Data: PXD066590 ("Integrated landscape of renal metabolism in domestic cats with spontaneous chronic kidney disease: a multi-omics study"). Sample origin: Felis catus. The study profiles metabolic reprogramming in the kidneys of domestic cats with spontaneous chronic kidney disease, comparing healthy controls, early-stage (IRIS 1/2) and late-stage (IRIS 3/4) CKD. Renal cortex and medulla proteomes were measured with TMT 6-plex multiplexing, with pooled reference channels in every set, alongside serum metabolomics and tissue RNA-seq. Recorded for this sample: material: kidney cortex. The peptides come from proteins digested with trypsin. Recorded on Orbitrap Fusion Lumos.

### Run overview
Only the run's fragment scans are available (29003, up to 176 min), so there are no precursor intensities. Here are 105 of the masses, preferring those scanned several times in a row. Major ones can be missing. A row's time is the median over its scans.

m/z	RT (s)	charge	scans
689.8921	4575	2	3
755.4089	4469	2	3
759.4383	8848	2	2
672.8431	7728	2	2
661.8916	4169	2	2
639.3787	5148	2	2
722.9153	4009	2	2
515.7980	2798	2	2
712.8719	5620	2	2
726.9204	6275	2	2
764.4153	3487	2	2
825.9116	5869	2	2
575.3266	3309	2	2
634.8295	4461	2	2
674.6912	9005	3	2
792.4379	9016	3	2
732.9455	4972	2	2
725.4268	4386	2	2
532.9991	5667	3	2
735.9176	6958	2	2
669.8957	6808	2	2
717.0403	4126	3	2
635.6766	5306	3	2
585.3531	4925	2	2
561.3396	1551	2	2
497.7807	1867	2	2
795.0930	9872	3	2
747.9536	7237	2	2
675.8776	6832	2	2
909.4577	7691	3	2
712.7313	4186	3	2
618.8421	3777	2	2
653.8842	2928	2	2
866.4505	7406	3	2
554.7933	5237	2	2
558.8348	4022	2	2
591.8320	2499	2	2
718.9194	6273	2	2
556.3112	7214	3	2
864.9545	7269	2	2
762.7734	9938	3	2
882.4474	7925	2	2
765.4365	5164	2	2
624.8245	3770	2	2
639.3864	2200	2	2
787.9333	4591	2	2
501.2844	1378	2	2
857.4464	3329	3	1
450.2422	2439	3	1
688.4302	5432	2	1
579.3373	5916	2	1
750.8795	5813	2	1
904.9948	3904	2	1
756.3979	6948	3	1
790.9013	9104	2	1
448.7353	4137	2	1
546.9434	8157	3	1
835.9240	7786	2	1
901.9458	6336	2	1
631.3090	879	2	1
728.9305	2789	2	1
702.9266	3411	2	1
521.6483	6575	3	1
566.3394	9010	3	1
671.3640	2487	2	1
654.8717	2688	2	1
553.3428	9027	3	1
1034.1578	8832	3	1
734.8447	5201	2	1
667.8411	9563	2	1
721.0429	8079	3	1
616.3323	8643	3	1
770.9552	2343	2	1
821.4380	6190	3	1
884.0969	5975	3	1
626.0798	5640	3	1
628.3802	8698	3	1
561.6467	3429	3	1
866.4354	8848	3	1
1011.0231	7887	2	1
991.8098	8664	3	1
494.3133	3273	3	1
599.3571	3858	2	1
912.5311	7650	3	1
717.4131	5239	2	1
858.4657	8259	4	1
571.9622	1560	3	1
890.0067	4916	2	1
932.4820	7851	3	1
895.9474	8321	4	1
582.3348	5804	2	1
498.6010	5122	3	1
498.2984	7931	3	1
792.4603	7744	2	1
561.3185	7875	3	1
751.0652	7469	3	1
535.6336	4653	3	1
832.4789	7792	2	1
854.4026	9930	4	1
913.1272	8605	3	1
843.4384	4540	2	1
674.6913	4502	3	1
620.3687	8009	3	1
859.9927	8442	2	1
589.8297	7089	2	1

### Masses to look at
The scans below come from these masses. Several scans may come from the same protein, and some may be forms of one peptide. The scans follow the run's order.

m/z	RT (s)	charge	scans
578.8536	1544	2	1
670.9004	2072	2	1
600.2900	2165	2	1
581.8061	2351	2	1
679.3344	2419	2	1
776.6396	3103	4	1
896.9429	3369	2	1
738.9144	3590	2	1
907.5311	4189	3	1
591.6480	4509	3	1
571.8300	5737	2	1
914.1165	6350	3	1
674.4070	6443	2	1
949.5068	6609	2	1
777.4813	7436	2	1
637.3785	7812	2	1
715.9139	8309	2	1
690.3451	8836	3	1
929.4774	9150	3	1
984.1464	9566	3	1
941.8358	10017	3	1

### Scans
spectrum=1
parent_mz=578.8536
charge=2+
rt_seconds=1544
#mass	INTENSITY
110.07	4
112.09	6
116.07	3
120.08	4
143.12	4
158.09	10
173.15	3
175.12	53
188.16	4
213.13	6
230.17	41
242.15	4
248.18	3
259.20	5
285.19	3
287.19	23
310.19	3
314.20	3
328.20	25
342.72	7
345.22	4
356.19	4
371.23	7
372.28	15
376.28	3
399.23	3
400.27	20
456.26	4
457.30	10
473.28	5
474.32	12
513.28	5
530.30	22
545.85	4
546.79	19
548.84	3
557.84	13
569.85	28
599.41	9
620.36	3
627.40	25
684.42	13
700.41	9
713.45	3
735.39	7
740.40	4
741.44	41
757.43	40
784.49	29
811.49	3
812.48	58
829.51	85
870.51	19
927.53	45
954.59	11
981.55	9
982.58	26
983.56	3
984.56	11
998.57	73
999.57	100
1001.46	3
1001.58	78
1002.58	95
Rank 1: [TMT6plex]-GLVGAGVAQR (35%) or [TMT6plex]-GLVGGAVAQR (10%) or other (55%)
Labelled peaks under the best match: R-NH3 immonium at 112.09; y(1)-NH3 at 158.09; y(1) at 175.12; whole tag at 230.17; a(1) at 259.20; b(1) at 287.19; int GVAQ at 356.19; a(2) at 372.28; b(2) at 400.27; y(4)-NH3 at 456.26; y(4) at 473.28; y(5)-NH3 at 513.28; y(5) at 530.30; precursor-H2O++ at 569.85; a(5) at 599.41; b(5) at 627.40; b(6) at 684.42; y(8)-NH3 at 740.40; y(8) at 757.43; y(9) at 870.51; a(9) at 954.59; b(9) at 982.58

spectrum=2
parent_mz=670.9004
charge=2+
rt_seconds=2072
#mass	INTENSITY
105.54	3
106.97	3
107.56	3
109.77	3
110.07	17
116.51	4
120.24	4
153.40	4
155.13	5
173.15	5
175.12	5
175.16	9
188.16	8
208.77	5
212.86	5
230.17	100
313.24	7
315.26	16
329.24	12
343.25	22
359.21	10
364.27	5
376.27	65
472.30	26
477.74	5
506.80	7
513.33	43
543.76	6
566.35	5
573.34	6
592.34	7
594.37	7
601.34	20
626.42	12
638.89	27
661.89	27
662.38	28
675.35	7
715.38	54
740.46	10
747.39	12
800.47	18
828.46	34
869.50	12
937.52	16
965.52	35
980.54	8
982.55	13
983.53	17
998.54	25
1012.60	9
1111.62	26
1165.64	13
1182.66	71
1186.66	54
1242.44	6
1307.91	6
Rank 1: [TMT6plex]-LEENLHK[TMT6plex] (99%)
Protein: 4-hydroxy-2-oxoglutarate aldolase 1 (HOGA1, A0ABI7Y8B5)
Labelled peaks: H immonium at 110.07; whole tag at 230.17; a(1) at 315.26; b(1) at 343.25; y(1) at 376.27; b(2) at 472.30; y(2) at 513.33; a(3) at 573.34; b(3) at 601.34; y(3) at 626.42; precursor-H2O++ at 661.89; precursor-NH3++ at 662.38; b(4) at 715.38; y(4) at 740.46; a(5) at 800.47; b(5) at 828.46; y(5) at 869.50; b(6) at 965.52; y(6)-H2O at 980.54; y(6) at 998.54

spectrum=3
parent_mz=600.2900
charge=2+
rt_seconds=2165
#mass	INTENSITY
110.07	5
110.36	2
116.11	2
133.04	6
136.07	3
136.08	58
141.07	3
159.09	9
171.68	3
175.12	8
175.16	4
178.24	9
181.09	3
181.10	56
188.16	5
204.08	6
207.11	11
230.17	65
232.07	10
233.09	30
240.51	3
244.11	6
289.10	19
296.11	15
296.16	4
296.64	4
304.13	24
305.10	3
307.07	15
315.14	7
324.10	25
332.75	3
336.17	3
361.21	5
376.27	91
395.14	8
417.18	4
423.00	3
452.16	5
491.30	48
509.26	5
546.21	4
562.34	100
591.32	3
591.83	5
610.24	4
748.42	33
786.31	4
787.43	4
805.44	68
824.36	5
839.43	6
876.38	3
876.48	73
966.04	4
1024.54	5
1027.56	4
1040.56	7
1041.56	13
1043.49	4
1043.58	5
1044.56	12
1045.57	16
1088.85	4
Rank 1: YC[Carbamidomethyl]AGWADK[TMT6plex] (99%)
Protein: Aldehyde dehydrogenase domain-containing protein (ALDH1A1, A0ABI7Y9T4)
Labelled peaks: C(cam) immonium at 133.04; Y immonium at 136.08; W immonium at 159.09; int C[Carbamidomethyl]A-CO at 204.08; whole tag at 230.17; int C[Carbamidomethyl]A at 232.07; int GW at 244.11; int C[Carbamidomethyl]AG at 289.10; a(2) at 296.11; int AGW at 315.14; b(2) at 324.10; y(1) at 376.27; b(3) at 395.14; b(4) at 452.16; y(2) at 491.30; y(3) at 562.34; y(4) at 748.42; y(5)-H2O at 787.43; y(5) at 805.44; y(6) at 876.48

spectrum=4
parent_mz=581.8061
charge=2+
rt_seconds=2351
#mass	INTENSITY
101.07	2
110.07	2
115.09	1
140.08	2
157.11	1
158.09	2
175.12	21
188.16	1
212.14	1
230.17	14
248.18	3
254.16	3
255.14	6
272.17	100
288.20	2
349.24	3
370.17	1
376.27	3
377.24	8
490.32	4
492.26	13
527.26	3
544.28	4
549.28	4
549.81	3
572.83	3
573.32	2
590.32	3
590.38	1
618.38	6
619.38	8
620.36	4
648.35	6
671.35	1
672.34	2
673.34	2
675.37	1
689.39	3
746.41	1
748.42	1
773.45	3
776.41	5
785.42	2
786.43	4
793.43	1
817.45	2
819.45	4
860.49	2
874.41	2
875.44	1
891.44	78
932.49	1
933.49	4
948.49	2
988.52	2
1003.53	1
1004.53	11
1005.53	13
Rank 1: [TMT6plex]-FDGVQDPR (99%)
Protein: Membrane-associated progesterone receptor component 1 (PGRMC1, M3WUA3)
Labelled peaks: Q immonium at 101.07; y(1)-H2O at 157.11; y(1)-NH3 at 158.09; y(1) at 175.12; whole tag at 230.17; y(2)-H2O at 254.16; y(2)-NH3 at 255.14; y(2) at 272.17; a(1) at 349.24; y(3)-NH3 at 370.17; b(1) at 377.24; b(2) at 492.26; b(3) at 549.28; a(4) at 620.36; b(4) at 648.35; y(6) at 671.35; a(5) at 748.42; b(5) at 776.41; b(6)-NH3 at 874.41; b(6) at 891.44

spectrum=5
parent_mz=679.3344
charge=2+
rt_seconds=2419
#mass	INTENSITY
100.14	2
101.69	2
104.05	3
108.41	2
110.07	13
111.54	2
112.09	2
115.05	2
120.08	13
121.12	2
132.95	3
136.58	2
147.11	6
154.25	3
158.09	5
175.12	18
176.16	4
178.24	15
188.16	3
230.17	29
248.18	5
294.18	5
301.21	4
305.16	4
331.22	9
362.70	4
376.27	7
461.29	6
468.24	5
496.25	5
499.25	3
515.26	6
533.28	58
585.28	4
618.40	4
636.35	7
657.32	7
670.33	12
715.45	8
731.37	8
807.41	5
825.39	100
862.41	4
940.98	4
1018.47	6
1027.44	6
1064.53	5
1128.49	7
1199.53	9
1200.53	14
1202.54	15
Rank 1: [TMT6plex]-TSDPTMSSFR (99%)
Protein: Collagen type XII alpha 1 chain (COL12A1, A0ABI7XGY5)
Labelled peaks: M immonium at 104.05; R-NH3 immonium at 112.09; F immonium at 120.08; y(1)-NH3 at 158.09; y(1) at 175.12; whole tag at 230.17; y(2)-NH3 at 305.16; b(1) at 331.22; y(4) at 496.25; b(3)-H2O at 515.26; b(3) at 533.28; precursor-H2O++ at 670.33; b(5) at 731.37; y(7) at 825.39; b(6) at 862.41; b(8)-H2O at 1018.47; y(9) at 1027.44

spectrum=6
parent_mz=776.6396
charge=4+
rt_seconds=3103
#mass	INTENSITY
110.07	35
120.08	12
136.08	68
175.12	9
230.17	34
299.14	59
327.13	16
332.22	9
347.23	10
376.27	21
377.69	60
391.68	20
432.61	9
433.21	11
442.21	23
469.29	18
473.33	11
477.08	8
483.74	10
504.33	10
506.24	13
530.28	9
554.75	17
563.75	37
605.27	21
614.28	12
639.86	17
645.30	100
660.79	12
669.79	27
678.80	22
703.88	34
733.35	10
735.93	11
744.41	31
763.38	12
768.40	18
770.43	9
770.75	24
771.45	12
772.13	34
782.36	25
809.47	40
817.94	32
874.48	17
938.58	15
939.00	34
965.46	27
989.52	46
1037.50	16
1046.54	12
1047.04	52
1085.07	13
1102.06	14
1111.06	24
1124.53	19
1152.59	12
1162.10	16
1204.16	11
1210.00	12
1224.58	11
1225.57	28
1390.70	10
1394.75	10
Rank 1: [TMT6plex]-DGQDHTQDTELVETRPAGDGTFQK[TMT6plex] (99%)
Protein: MHC class I antigen (FLAI-H, A0A516V183)
Labelled peaks: H immonium at 110.07; F immonium at 120.08; whole tag at 230.17; y(1) at 376.27; b(5)++ at 391.68; b(6)-H2O++ at 433.21; b(6)++ at 442.21; y(2) at 504.33; b(7)++ at 506.24; b(3) at 530.28; b(8)-H2O++ at 554.75; b(8)++ at 563.75; b(9)-H2O++ at 605.27; b(9)++ at 614.28; b(4) at 645.30; b(10)-H2O++ at 669.79; b(10)++ at 678.80; y(11)++ at 703.88; y(12)++ at 768.40; precursor-H2O++++ at 772.13; b(5) at 782.36; y(5) at 809.47; y(13)++ at 817.94; y(14)++ at 874.48; y(15)++ at 939.00; y(16)++ at 989.52; y(17)++ at 1047.04; y(18)-H2O++ at 1102.06; y(18)++ at 1111.06; y(19)-H2O++ at 1152.59

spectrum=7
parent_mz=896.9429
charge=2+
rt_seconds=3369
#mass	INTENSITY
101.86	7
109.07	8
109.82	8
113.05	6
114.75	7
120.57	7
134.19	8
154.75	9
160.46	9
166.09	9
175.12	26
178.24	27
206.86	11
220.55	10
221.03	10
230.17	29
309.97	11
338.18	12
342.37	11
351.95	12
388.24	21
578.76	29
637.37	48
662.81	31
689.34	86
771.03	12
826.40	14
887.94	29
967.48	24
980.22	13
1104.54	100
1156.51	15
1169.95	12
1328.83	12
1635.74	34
Rank 1: [TMT6plex]-GTWDHGASDVSLYR (90%)
Protein: Collagen type XII alpha 1 chain (COL12A1, A0ABI7XGY5)
Labelled peaks: y(1) at 175.12; whole tag at 230.17; y(2) at 338.18; b(2) at 388.24; b(9)++ at 578.76; y(5) at 637.37; b(11)-H2O++ at 662.81; b(4) at 689.34; b(5) at 826.40; precursor-H2O++ at 887.94; y(9) at 967.48; y(10) at 1104.54; b(9) at 1156.51

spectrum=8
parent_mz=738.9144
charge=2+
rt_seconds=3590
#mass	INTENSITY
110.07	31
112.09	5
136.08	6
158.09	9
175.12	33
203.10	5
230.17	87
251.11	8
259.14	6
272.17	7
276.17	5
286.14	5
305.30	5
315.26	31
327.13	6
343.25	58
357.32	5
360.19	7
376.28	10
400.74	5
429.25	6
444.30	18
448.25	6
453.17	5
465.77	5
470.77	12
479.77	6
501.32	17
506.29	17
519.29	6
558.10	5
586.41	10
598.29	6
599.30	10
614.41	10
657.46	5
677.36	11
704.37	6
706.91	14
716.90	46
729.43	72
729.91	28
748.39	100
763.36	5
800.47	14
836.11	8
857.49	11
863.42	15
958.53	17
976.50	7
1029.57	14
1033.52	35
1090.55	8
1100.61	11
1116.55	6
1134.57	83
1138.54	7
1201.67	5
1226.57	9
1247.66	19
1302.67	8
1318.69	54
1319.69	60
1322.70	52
Rank 1: [TMT6plex]-LTGLDAGTAATTR (99%)
Protein: Solute carrier family 26 member 1 (SLC26A1, A0ABI7VVQ9)
Labelled peaks: R-NH3 immonium at 112.09; y(1)-NH3 at 158.09; y(1) at 175.12; int TT at 203.10; whole tag at 230.17; y(2)-NH3 at 259.14; y(2) at 276.17; int GLD at 286.14; a(1) at 315.26; b(1) at 343.25; y(3)-NH3 at 360.19; b(2) at 444.30; y(4) at 448.25; b(3) at 501.32; y(5) at 519.29; a(4) at 586.41; b(4) at 614.41; y(7) at 677.36; b(5) at 729.43; precursor-H2O++ at 729.91; y(8) at 748.39; b(6) at 800.47; b(7) at 857.49; y(9) at 863.42; b(8) at 958.53; y(10) at 976.50; b(9) at 1029.57; y(11) at 1033.52; b(10) at 1100.61; y(12)-H2O at 1116.55; y(12) at 1134.57

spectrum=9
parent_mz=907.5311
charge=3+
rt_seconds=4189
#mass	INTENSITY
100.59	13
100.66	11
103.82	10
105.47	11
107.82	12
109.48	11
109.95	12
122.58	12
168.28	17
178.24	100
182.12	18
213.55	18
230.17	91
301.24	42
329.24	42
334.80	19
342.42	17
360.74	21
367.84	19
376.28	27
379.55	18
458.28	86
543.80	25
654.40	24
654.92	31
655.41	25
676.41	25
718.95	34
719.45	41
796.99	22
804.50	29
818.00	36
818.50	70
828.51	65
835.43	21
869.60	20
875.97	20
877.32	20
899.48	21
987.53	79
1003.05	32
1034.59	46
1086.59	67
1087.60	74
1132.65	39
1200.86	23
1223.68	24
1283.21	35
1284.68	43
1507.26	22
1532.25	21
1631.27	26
Rank 1: [TMT6plex]-VEPVPVTK[TMT6plex]QPTPPSEAAASK[TMT6plex] (90%)
Protein: Ribosome receptor lysine/proline rich domain-containing protein (KTN1, A0ABI7YLP5)
Labelled peaks: whole tag at 230.17; a(1) at 301.24; b(1) at 329.24; y(1) at 376.28; b(2) at 458.28; y(9)++ at 543.80; b(4) at 654.40; b(8)++ at 654.92; y(5) at 676.41; b(9)++ at 718.95; b(9)++ isotope at 719.45; b(11)++ at 818.00; b(11)++ isotope at 818.50; y(9) at 1086.59; y(9) isotope at 1087.60; y(11) at 1284.68

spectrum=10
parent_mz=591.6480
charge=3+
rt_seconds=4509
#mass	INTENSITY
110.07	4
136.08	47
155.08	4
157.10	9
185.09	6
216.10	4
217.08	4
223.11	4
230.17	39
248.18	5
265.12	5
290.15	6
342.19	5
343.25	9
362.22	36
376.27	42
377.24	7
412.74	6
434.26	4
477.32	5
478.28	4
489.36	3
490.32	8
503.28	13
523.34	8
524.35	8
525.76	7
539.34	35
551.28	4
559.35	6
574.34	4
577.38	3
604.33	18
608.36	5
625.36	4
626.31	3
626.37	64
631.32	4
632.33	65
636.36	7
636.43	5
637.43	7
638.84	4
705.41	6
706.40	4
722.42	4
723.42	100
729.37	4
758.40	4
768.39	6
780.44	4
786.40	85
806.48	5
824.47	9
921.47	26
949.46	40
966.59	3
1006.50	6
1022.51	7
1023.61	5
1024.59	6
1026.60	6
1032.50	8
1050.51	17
Rank 1: [TMT6plex]-IC[Carbamidomethyl]EPGYTPSYK[TMT6plex] (99%)
Protein: Cathepsin B (CTSB, A0ABI7WT34)
Labelled peaks: Y immonium at 136.08; int PG at 155.08; int PS-CO at 157.10; int PS at 185.09; whole tag at 230.17; int YT at 265.12; b(1) at 343.25; y(4)++ at 362.22; y(1) at 376.27; y(5)++ at 412.74; b(2) at 503.28; y(2) at 539.34; a(3) at 604.33; y(3)-H2O at 608.36; y(3) at 626.37; b(3) at 632.33; y(4)-H2O at 705.41; y(4)-NH3 at 706.40; y(4) at 723.42; b(4) at 729.37; a(5) at 758.40; b(5)-H2O at 768.39; b(5) at 786.40; y(5) at 824.47; a(6) at 921.47; b(6) at 949.46; a(7) at 1022.51; b(7)-H2O at 1032.50; b(7) at 1050.51

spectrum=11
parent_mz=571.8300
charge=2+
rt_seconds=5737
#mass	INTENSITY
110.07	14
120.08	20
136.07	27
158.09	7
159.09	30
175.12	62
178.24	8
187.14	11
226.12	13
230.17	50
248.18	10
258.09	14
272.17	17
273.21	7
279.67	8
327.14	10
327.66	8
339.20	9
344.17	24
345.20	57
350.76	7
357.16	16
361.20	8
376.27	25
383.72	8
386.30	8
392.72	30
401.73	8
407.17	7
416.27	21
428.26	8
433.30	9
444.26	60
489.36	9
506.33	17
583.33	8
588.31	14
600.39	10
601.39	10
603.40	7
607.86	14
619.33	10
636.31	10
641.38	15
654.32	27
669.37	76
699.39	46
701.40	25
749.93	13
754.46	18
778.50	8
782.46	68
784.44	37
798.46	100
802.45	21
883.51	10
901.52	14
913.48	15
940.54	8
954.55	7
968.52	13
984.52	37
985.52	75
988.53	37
Rank 1: [TMT6plex]-DVPQLWR (95%)
Protein: Solute carrier family 26 member 1 (SLC26A1, A0ABI7VVQ9)
Labelled peaks: y(1)-NH3 at 158.09; W immonium at 159.09; y(1) at 175.12; int PQ at 226.12; whole tag at 230.17; int PQL at 339.20; y(2)-NH3 at 344.17; b(1) at 345.20; y(2) at 361.20; a(2) at 416.27; b(2) at 444.26; a(4) at 641.38; b(4) at 669.37; y(5) at 699.39; a(5) at 754.46; b(5) at 782.46; y(6) at 798.46

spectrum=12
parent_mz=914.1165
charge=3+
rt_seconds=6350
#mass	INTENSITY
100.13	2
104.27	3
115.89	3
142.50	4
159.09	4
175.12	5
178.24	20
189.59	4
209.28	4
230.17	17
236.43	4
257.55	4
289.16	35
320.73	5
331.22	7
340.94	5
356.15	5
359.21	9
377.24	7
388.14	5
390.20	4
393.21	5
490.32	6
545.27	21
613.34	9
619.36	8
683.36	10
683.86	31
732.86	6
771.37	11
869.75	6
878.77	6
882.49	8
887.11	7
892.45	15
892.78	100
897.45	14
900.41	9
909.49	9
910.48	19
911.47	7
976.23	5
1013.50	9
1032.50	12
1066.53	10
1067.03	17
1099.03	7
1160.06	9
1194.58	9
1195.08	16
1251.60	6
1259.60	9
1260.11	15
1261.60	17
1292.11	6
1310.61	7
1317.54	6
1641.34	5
Rank 1: none found

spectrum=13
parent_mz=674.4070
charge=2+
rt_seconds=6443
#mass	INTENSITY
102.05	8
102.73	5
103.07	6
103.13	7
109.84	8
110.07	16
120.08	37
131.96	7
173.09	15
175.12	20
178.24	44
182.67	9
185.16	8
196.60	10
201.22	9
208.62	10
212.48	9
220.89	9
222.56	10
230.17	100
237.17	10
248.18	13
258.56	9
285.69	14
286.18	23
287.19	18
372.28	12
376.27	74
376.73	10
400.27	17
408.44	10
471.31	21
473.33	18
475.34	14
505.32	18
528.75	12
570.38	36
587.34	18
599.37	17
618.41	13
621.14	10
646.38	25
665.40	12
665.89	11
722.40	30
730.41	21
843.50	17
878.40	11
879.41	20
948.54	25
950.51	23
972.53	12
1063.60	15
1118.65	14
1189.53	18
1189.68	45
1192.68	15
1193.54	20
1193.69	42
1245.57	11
Rank 1: [TMT6plex]-GIAQMLEK[TMT6plex] (99%)
Protein: Casein kinase II subunit beta (A0ABI7ZHL7)
Labelled peaks: E immonium at 102.05; whole tag at 230.17; b(1) at 287.19; a(2) at 372.28; y(1) at 376.27; b(2) at 400.27; b(3) at 471.31; y(2) at 505.32; b(4) at 599.37; y(3) at 618.41; precursor-H2O++ at 665.40; precursor-NH3++ at 665.89; b(5) at 730.41; b(6) at 843.50; y(6) at 948.54; b(7) at 972.53

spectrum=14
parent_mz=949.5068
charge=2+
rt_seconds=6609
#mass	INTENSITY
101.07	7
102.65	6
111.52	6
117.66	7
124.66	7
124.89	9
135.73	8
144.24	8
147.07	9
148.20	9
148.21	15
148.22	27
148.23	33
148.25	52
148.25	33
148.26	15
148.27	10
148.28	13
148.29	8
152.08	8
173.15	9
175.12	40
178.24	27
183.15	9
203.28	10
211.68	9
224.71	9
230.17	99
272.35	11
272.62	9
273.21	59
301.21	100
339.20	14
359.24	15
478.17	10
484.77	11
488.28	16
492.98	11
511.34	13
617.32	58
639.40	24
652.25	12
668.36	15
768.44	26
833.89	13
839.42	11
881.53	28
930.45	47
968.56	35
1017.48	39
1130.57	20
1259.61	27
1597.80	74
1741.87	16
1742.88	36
Rank 1: [TMT6plex]-APLQELSPTDEEALR (99%)
Protein: 4-hydroxy-2-oxoglutarate aldolase 1 (HOGA1, A0ABI7Y8B5)
Labelled peaks: Q immonium at 101.07; y(1) at 175.12; whole tag at 230.17; a(1) at 273.21; b(1) at 301.21; int PLQ at 339.20; y(3) at 359.24; y(4) at 488.28; b(3) at 511.34; y(5) at 617.32; b(4) at 639.40; int PLQELS at 668.36; b(5) at 768.44; b(6) at 881.53; y(8) at 930.45; b(7) at 968.56; y(9) at 1017.48; y(10) at 1130.57; y(11) at 1259.61; y(14) at 1597.80

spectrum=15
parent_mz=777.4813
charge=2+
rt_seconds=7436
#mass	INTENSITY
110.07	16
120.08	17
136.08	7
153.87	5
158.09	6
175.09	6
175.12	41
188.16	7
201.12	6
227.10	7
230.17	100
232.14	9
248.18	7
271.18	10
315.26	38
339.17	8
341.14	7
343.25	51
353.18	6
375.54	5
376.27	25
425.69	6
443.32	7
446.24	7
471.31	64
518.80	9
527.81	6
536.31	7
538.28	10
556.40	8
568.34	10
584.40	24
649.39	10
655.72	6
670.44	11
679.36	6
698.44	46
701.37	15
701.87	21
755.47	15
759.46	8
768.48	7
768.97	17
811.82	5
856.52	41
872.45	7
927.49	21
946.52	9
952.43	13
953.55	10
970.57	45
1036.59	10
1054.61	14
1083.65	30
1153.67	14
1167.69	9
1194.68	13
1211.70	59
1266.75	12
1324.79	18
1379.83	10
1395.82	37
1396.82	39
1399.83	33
Rank 1: [TMT6plex]-IQINPTGTVLLR (99%)
Protein: Alpha-galactosidase (GLA, A0ABI7Y955)
Labelled peaks: y(1)-NH3 at 158.09; y(1) at 175.12; int TV at 201.12; whole tag at 230.17; y(2)-NH3 at 271.18; a(1) at 315.26; b(1) at 343.25; a(2) at 443.32; b(2) at 471.31; a(3) at 556.40; b(3) at 584.40; a(4) at 670.44; b(4) at 698.44; y(7) at 759.46; precursor-H2O++ at 768.48; precursor-NH3++ at 768.97; y(8) at 856.52; b(7) at 953.55; y(9) at 970.57; b(8)-H2O at 1036.59; b(8) at 1054.61; y(10) at 1083.65; b(9) at 1153.67; y(11)-NH3 at 1194.68; y(11) at 1211.70; b(10) at 1266.75; b(11) at 1379.83

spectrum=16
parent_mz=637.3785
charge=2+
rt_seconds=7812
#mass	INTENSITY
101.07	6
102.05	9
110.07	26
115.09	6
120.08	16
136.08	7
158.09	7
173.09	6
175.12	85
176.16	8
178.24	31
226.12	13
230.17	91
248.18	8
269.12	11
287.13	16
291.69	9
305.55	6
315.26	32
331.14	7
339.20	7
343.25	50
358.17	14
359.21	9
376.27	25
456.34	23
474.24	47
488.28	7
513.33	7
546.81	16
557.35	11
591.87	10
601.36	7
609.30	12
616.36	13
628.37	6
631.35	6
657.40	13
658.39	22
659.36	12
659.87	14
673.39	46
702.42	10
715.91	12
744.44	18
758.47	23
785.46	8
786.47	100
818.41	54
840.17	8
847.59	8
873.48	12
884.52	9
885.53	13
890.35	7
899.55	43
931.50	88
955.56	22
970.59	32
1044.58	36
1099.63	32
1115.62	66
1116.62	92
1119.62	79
Rank 1: [TMT6plex]-LLC[Carbamidomethyl]EQLLR (30%) or [TMT6plex]-LLC[Carbamidomethyl]EQILR (30%) or other (40%)
Protein: Kinesin-like protein (LOC101091832, A0ABI7W433), if the peptide is right
Labelled peaks under the best match: Q immonium at 101.07; E immonium at 102.05; y(1)-NH3 at 158.09; y(1) at 175.12; whole tag at 230.17; a(1) at 315.26; b(1) at 343.25; b(2) at 456.34; b(3) at 616.36; precursor-H2O++ at 628.37; y(5) at 658.39; y(6) at 818.41; y(7) at 931.50; b(7) at 1099.63

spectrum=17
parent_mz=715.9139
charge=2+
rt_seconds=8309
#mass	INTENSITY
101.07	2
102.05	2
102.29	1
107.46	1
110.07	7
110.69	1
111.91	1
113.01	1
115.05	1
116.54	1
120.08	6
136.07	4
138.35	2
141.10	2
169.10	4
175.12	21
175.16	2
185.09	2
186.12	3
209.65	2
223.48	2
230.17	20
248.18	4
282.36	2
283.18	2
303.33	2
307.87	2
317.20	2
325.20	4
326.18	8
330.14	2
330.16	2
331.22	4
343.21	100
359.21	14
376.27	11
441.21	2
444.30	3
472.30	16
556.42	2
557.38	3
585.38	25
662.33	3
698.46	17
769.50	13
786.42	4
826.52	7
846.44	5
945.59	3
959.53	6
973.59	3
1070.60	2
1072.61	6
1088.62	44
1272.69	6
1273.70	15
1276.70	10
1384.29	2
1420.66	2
Rank 1: [TMT6plex]-ELLLAGFDPAR (99%)
Protein: Solute carrier family 26 member 1 (SLC26A1, A0ABI7VVQ9)
Labelled peaks: E immonium at 102.05; F immonium at 120.08; int PA-CO at 141.10; int PA at 169.10; y(1) at 175.12; whole tag at 230.17; y(3)-H2O at 325.20; y(3)-NH3 at 326.18; a(1) at 331.22; y(3) at 343.21; b(1) at 359.21; y(4)-NH3 at 441.21; a(2) at 444.30; b(2) at 472.30; a(3) at 557.38; b(3) at 585.38; y(6) at 662.33; b(4) at 698.46; b(5) at 769.50; b(6) at 826.52; y(8) at 846.44; a(7) at 945.59; y(9) at 959.53; b(7) at 973.59; b(8)-H2O at 1070.60; y(10) at 1072.61; b(8) at 1088.62

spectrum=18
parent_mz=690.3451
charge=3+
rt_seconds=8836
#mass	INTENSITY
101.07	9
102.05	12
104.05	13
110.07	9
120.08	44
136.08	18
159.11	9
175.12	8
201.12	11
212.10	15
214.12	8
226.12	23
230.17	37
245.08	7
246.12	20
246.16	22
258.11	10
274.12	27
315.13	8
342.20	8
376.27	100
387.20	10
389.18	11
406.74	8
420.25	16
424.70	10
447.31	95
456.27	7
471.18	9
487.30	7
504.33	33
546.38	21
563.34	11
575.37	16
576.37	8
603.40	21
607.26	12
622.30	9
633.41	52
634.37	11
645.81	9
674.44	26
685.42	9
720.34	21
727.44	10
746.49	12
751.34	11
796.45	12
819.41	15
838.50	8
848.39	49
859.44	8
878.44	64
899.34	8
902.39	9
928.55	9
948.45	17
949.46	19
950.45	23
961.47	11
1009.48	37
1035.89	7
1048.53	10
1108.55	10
Rank 1: [TMT6plex]-VSFAEDMVLPENFDAR (99%)
Protein: Cathepsin B (CTSB, A0ABI7WT34)
Labelled peaks: E immonium at 102.05; M immonium at 104.05; F immonium at 120.08; y(1) at 175.12; whole tag at 230.17; y(2) at 246.16; y(7)++ at 424.70; b(3) at 563.34; y(5) at 622.30; b(4) at 634.37; y(6) at 751.34; y(7) at 848.39; b(6) at 878.44; y(8) at 961.47; b(7) at 1009.48; b(8) at 1108.55

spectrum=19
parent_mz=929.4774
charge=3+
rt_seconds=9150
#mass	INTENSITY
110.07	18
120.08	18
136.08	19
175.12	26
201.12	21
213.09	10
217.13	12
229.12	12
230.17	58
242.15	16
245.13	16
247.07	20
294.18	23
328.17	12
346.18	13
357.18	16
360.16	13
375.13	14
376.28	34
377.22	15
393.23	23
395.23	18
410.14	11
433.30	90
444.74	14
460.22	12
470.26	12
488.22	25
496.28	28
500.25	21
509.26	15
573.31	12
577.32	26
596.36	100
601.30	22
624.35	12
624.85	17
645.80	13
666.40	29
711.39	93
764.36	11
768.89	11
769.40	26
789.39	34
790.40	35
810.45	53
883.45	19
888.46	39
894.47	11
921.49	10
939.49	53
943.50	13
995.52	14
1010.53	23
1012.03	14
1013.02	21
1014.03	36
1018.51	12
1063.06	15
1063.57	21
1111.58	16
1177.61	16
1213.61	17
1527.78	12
Rank 1: MDIAGIYPPVTTPFTATAEVDYGK[TMT6plex] (99%)
Protein: 4-hydroxy-2-oxoglutarate aldolase 1 (HOGA1, A0ABI7Y8B5)
Labelled peaks: F immonium at 120.08; Y immonium at 136.08; int VT at 201.12; int PF-CO at 217.13; int DI at 229.12; whole tag at 230.17; int IAG at 242.15; int PF at 245.13; b(2) at 247.07; int PPV at 294.18; int TPF-H2O at 328.17; int TPF at 346.18; int DIAG at 357.18; b(3) at 360.16; y(1) at 376.28; int PPVT at 395.23; y(2) at 433.30; a(5) at 460.22; b(5) at 488.22; int PPVTT at 496.28; a(6) at 573.31; y(3) at 596.36; b(6) at 601.30; y(4) at 711.39; b(7) at 764.36; y(5) at 810.45; y(6)-H2O at 921.49; y(6) at 939.49; y(7) at 1010.53; y(17)++ at 1012.03; y(8) at 1111.58; y(12) at 1527.78

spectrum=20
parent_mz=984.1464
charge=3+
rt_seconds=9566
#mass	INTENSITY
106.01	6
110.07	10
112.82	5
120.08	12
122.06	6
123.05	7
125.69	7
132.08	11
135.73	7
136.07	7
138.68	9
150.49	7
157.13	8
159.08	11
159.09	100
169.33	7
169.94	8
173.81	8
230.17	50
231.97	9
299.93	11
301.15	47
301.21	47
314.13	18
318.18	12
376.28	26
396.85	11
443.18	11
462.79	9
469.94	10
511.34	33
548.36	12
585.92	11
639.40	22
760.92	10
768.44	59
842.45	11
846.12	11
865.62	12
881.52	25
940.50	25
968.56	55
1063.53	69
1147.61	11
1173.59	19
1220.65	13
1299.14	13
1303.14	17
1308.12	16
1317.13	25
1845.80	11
Relative to scan 14, this peptide measures about 1052.42 Da heavier. Shared peaks include that scan's b(1), b(3), b(4), b(5), b(6) and b(7).
Rank 1: [TMT6plex]-APLQELSPTDEEALRMDFTSN[Deamidated]GWL (90%)
Protein: 4-hydroxy-2-oxoglutarate aldolase 1 (HOGA1, A0ABI7Y8B5)
Labelled peaks: F immonium at 120.08; W immonium at 159.09; whole tag at 230.17; b(1) at 301.21; int PTD at 314.13; y(2) at 318.18; int PTDE at 443.18; b(3) at 511.34; b(4) at 639.40; b(5) at 768.44; b(6) at 881.52; b(15)++ at 940.50; b(7) at 968.56; b(17)++ at 1063.53; b(22)-H2O++ at 1308.12; b(22)++ at 1317.13

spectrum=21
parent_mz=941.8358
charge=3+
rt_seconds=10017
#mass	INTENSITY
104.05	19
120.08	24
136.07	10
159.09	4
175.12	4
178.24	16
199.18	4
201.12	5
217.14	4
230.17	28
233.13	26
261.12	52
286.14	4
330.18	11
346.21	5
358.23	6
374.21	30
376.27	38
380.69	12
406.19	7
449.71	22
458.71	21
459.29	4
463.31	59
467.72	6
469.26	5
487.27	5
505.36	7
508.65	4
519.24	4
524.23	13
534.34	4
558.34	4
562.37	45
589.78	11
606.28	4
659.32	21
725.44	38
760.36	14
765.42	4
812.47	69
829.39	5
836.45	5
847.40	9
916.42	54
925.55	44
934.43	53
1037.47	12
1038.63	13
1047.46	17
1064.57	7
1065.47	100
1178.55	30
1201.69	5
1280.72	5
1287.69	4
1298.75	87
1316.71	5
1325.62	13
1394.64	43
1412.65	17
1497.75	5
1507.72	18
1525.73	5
Rank 1: [TMT6plex]-QEGDTSSMIFSIPYIISYVSK[TMT6plex] (99%)
Protein: Oxaloacetate tautomerase FAHD1, mitochondrial (FAHD1, A0ABI7WB50)
Labelled peaks: M immonium at 104.05; F immonium at 120.08; Y immonium at 136.07; int SI at 201.12; whole tag at 230.17; int PY-CO at 233.13; int PY at 261.12; b(1) at 358.23; int IPY at 374.21; y(1) at 376.27; y(2) at 463.31; b(2)-H2O at 469.26; b(2) at 487.27; y(3) at 562.37; b(4) at 659.32; y(4) at 725.44; b(5) at 760.36; y(5) at 812.47; b(6)-H2O at 829.39; b(6) at 847.40; b(7)-H2O at 916.42; y(6) at 925.55; b(7) at 934.43; a(8) at 1037.47; y(7) at 1038.63; b(8)-H2O at 1047.46; b(8) at 1065.47; b(9) at 1178.55; y(9) at 1298.75; b(10) at 1325.62; b(11)-H2O at 1394.64; b(11) at 1412.65; a(12) at 1497.75; b(12)-H2O at 1507.72; b(12) at 1525.73

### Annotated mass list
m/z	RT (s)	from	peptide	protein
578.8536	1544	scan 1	[TMT6plex]-GLVGAGVAQR (only a guess)	-
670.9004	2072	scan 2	[TMT6plex]-LEENLHK[TMT6plex]	HOGA1
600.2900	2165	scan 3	YC[Carbamidomethyl]AGWADK[TMT6plex]	ALDH1A1
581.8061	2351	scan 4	[TMT6plex]-FDGVQDPR	PGRMC1
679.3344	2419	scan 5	[TMT6plex]-TSDPTMSSFR	COL12A1
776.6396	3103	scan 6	[TMT6plex]-DGQDHTQDTELVETRPAGDGTFQK[TMT6plex]	FLAI-H
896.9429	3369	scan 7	[TMT6plex]-GTWDHGASDVSLYR	COL12A1
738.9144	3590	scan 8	[TMT6plex]-LTGLDAGTAATTR	SLC26A1
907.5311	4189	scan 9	[TMT6plex]-VEPVPVTK[TMT6plex]QPTPPSEAAASK[TMT6plex]	KTN1
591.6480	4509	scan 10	[TMT6plex]-IC[Carbamidomethyl]EPGYTPSYK[TMT6plex]	CTSB
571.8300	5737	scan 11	[TMT6plex]-DVPQLWR	SLC26A1
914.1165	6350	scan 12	unassigned	-
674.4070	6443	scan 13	[TMT6plex]-GIAQMLEK[TMT6plex]	Casein kinase II subunit beta (A0ABI7ZHL7)
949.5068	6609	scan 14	[TMT6plex]-APLQELSPTDEEALR	HOGA1
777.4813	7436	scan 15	[TMT6plex]-IQINPTGTVLLR	GLA
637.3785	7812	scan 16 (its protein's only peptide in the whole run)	[TMT6plex]-LLC[Carbamidomethyl]EQLLR (only a guess)	Kinesin-like protein (A0ABI7W433), if the peptide is right (rests on one peptide)
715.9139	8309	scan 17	[TMT6plex]-ELLLAGFDPAR	SLC26A1
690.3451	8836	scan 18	[TMT6plex]-VSFAEDMVLPENFDAR	CTSB
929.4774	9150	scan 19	MDIAGIYPPVTTPFTATAEVDYGK[TMT6plex]	HOGA1
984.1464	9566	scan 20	[TMT6plex]-APLQELSPTDEEALRMDFTSN[Deamidated]GWL	HOGA1
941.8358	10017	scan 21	[TMT6plex]-QEGDTSSMIFSIPYIISYVSK[TMT6plex]	FAHD1

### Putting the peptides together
- Scans 2, 14, 19 and 20: 4 peptides of 4-hydroxy-2-oxoglutarate aldolase 1 (HOGA1, A0ABI7Y8B5). These scans cover residues 33-63 and 141-164 of its 164 residues.
- Scans 5 and 7: 2 peptides of Collagen type XII alpha 1 chain (COL12A1, A0ABI7XGY5). These scans cover residues 1095-1104 and 1672-1685 of its 3062 residues.
- Scans 8, 11 and 17: 3 peptides of Solute carrier family 26 member 1 (SLC26A1, A0ABI7VVQ9). These scans cover residues 162-172, 485-491 and 587-599 of its 728 residues.
- Scans 10 and 18: 2 peptides of Cathepsin B (CTSB, A0ABI7WT34). These scans cover residues 72-87 and 210-220 of its 339 residues.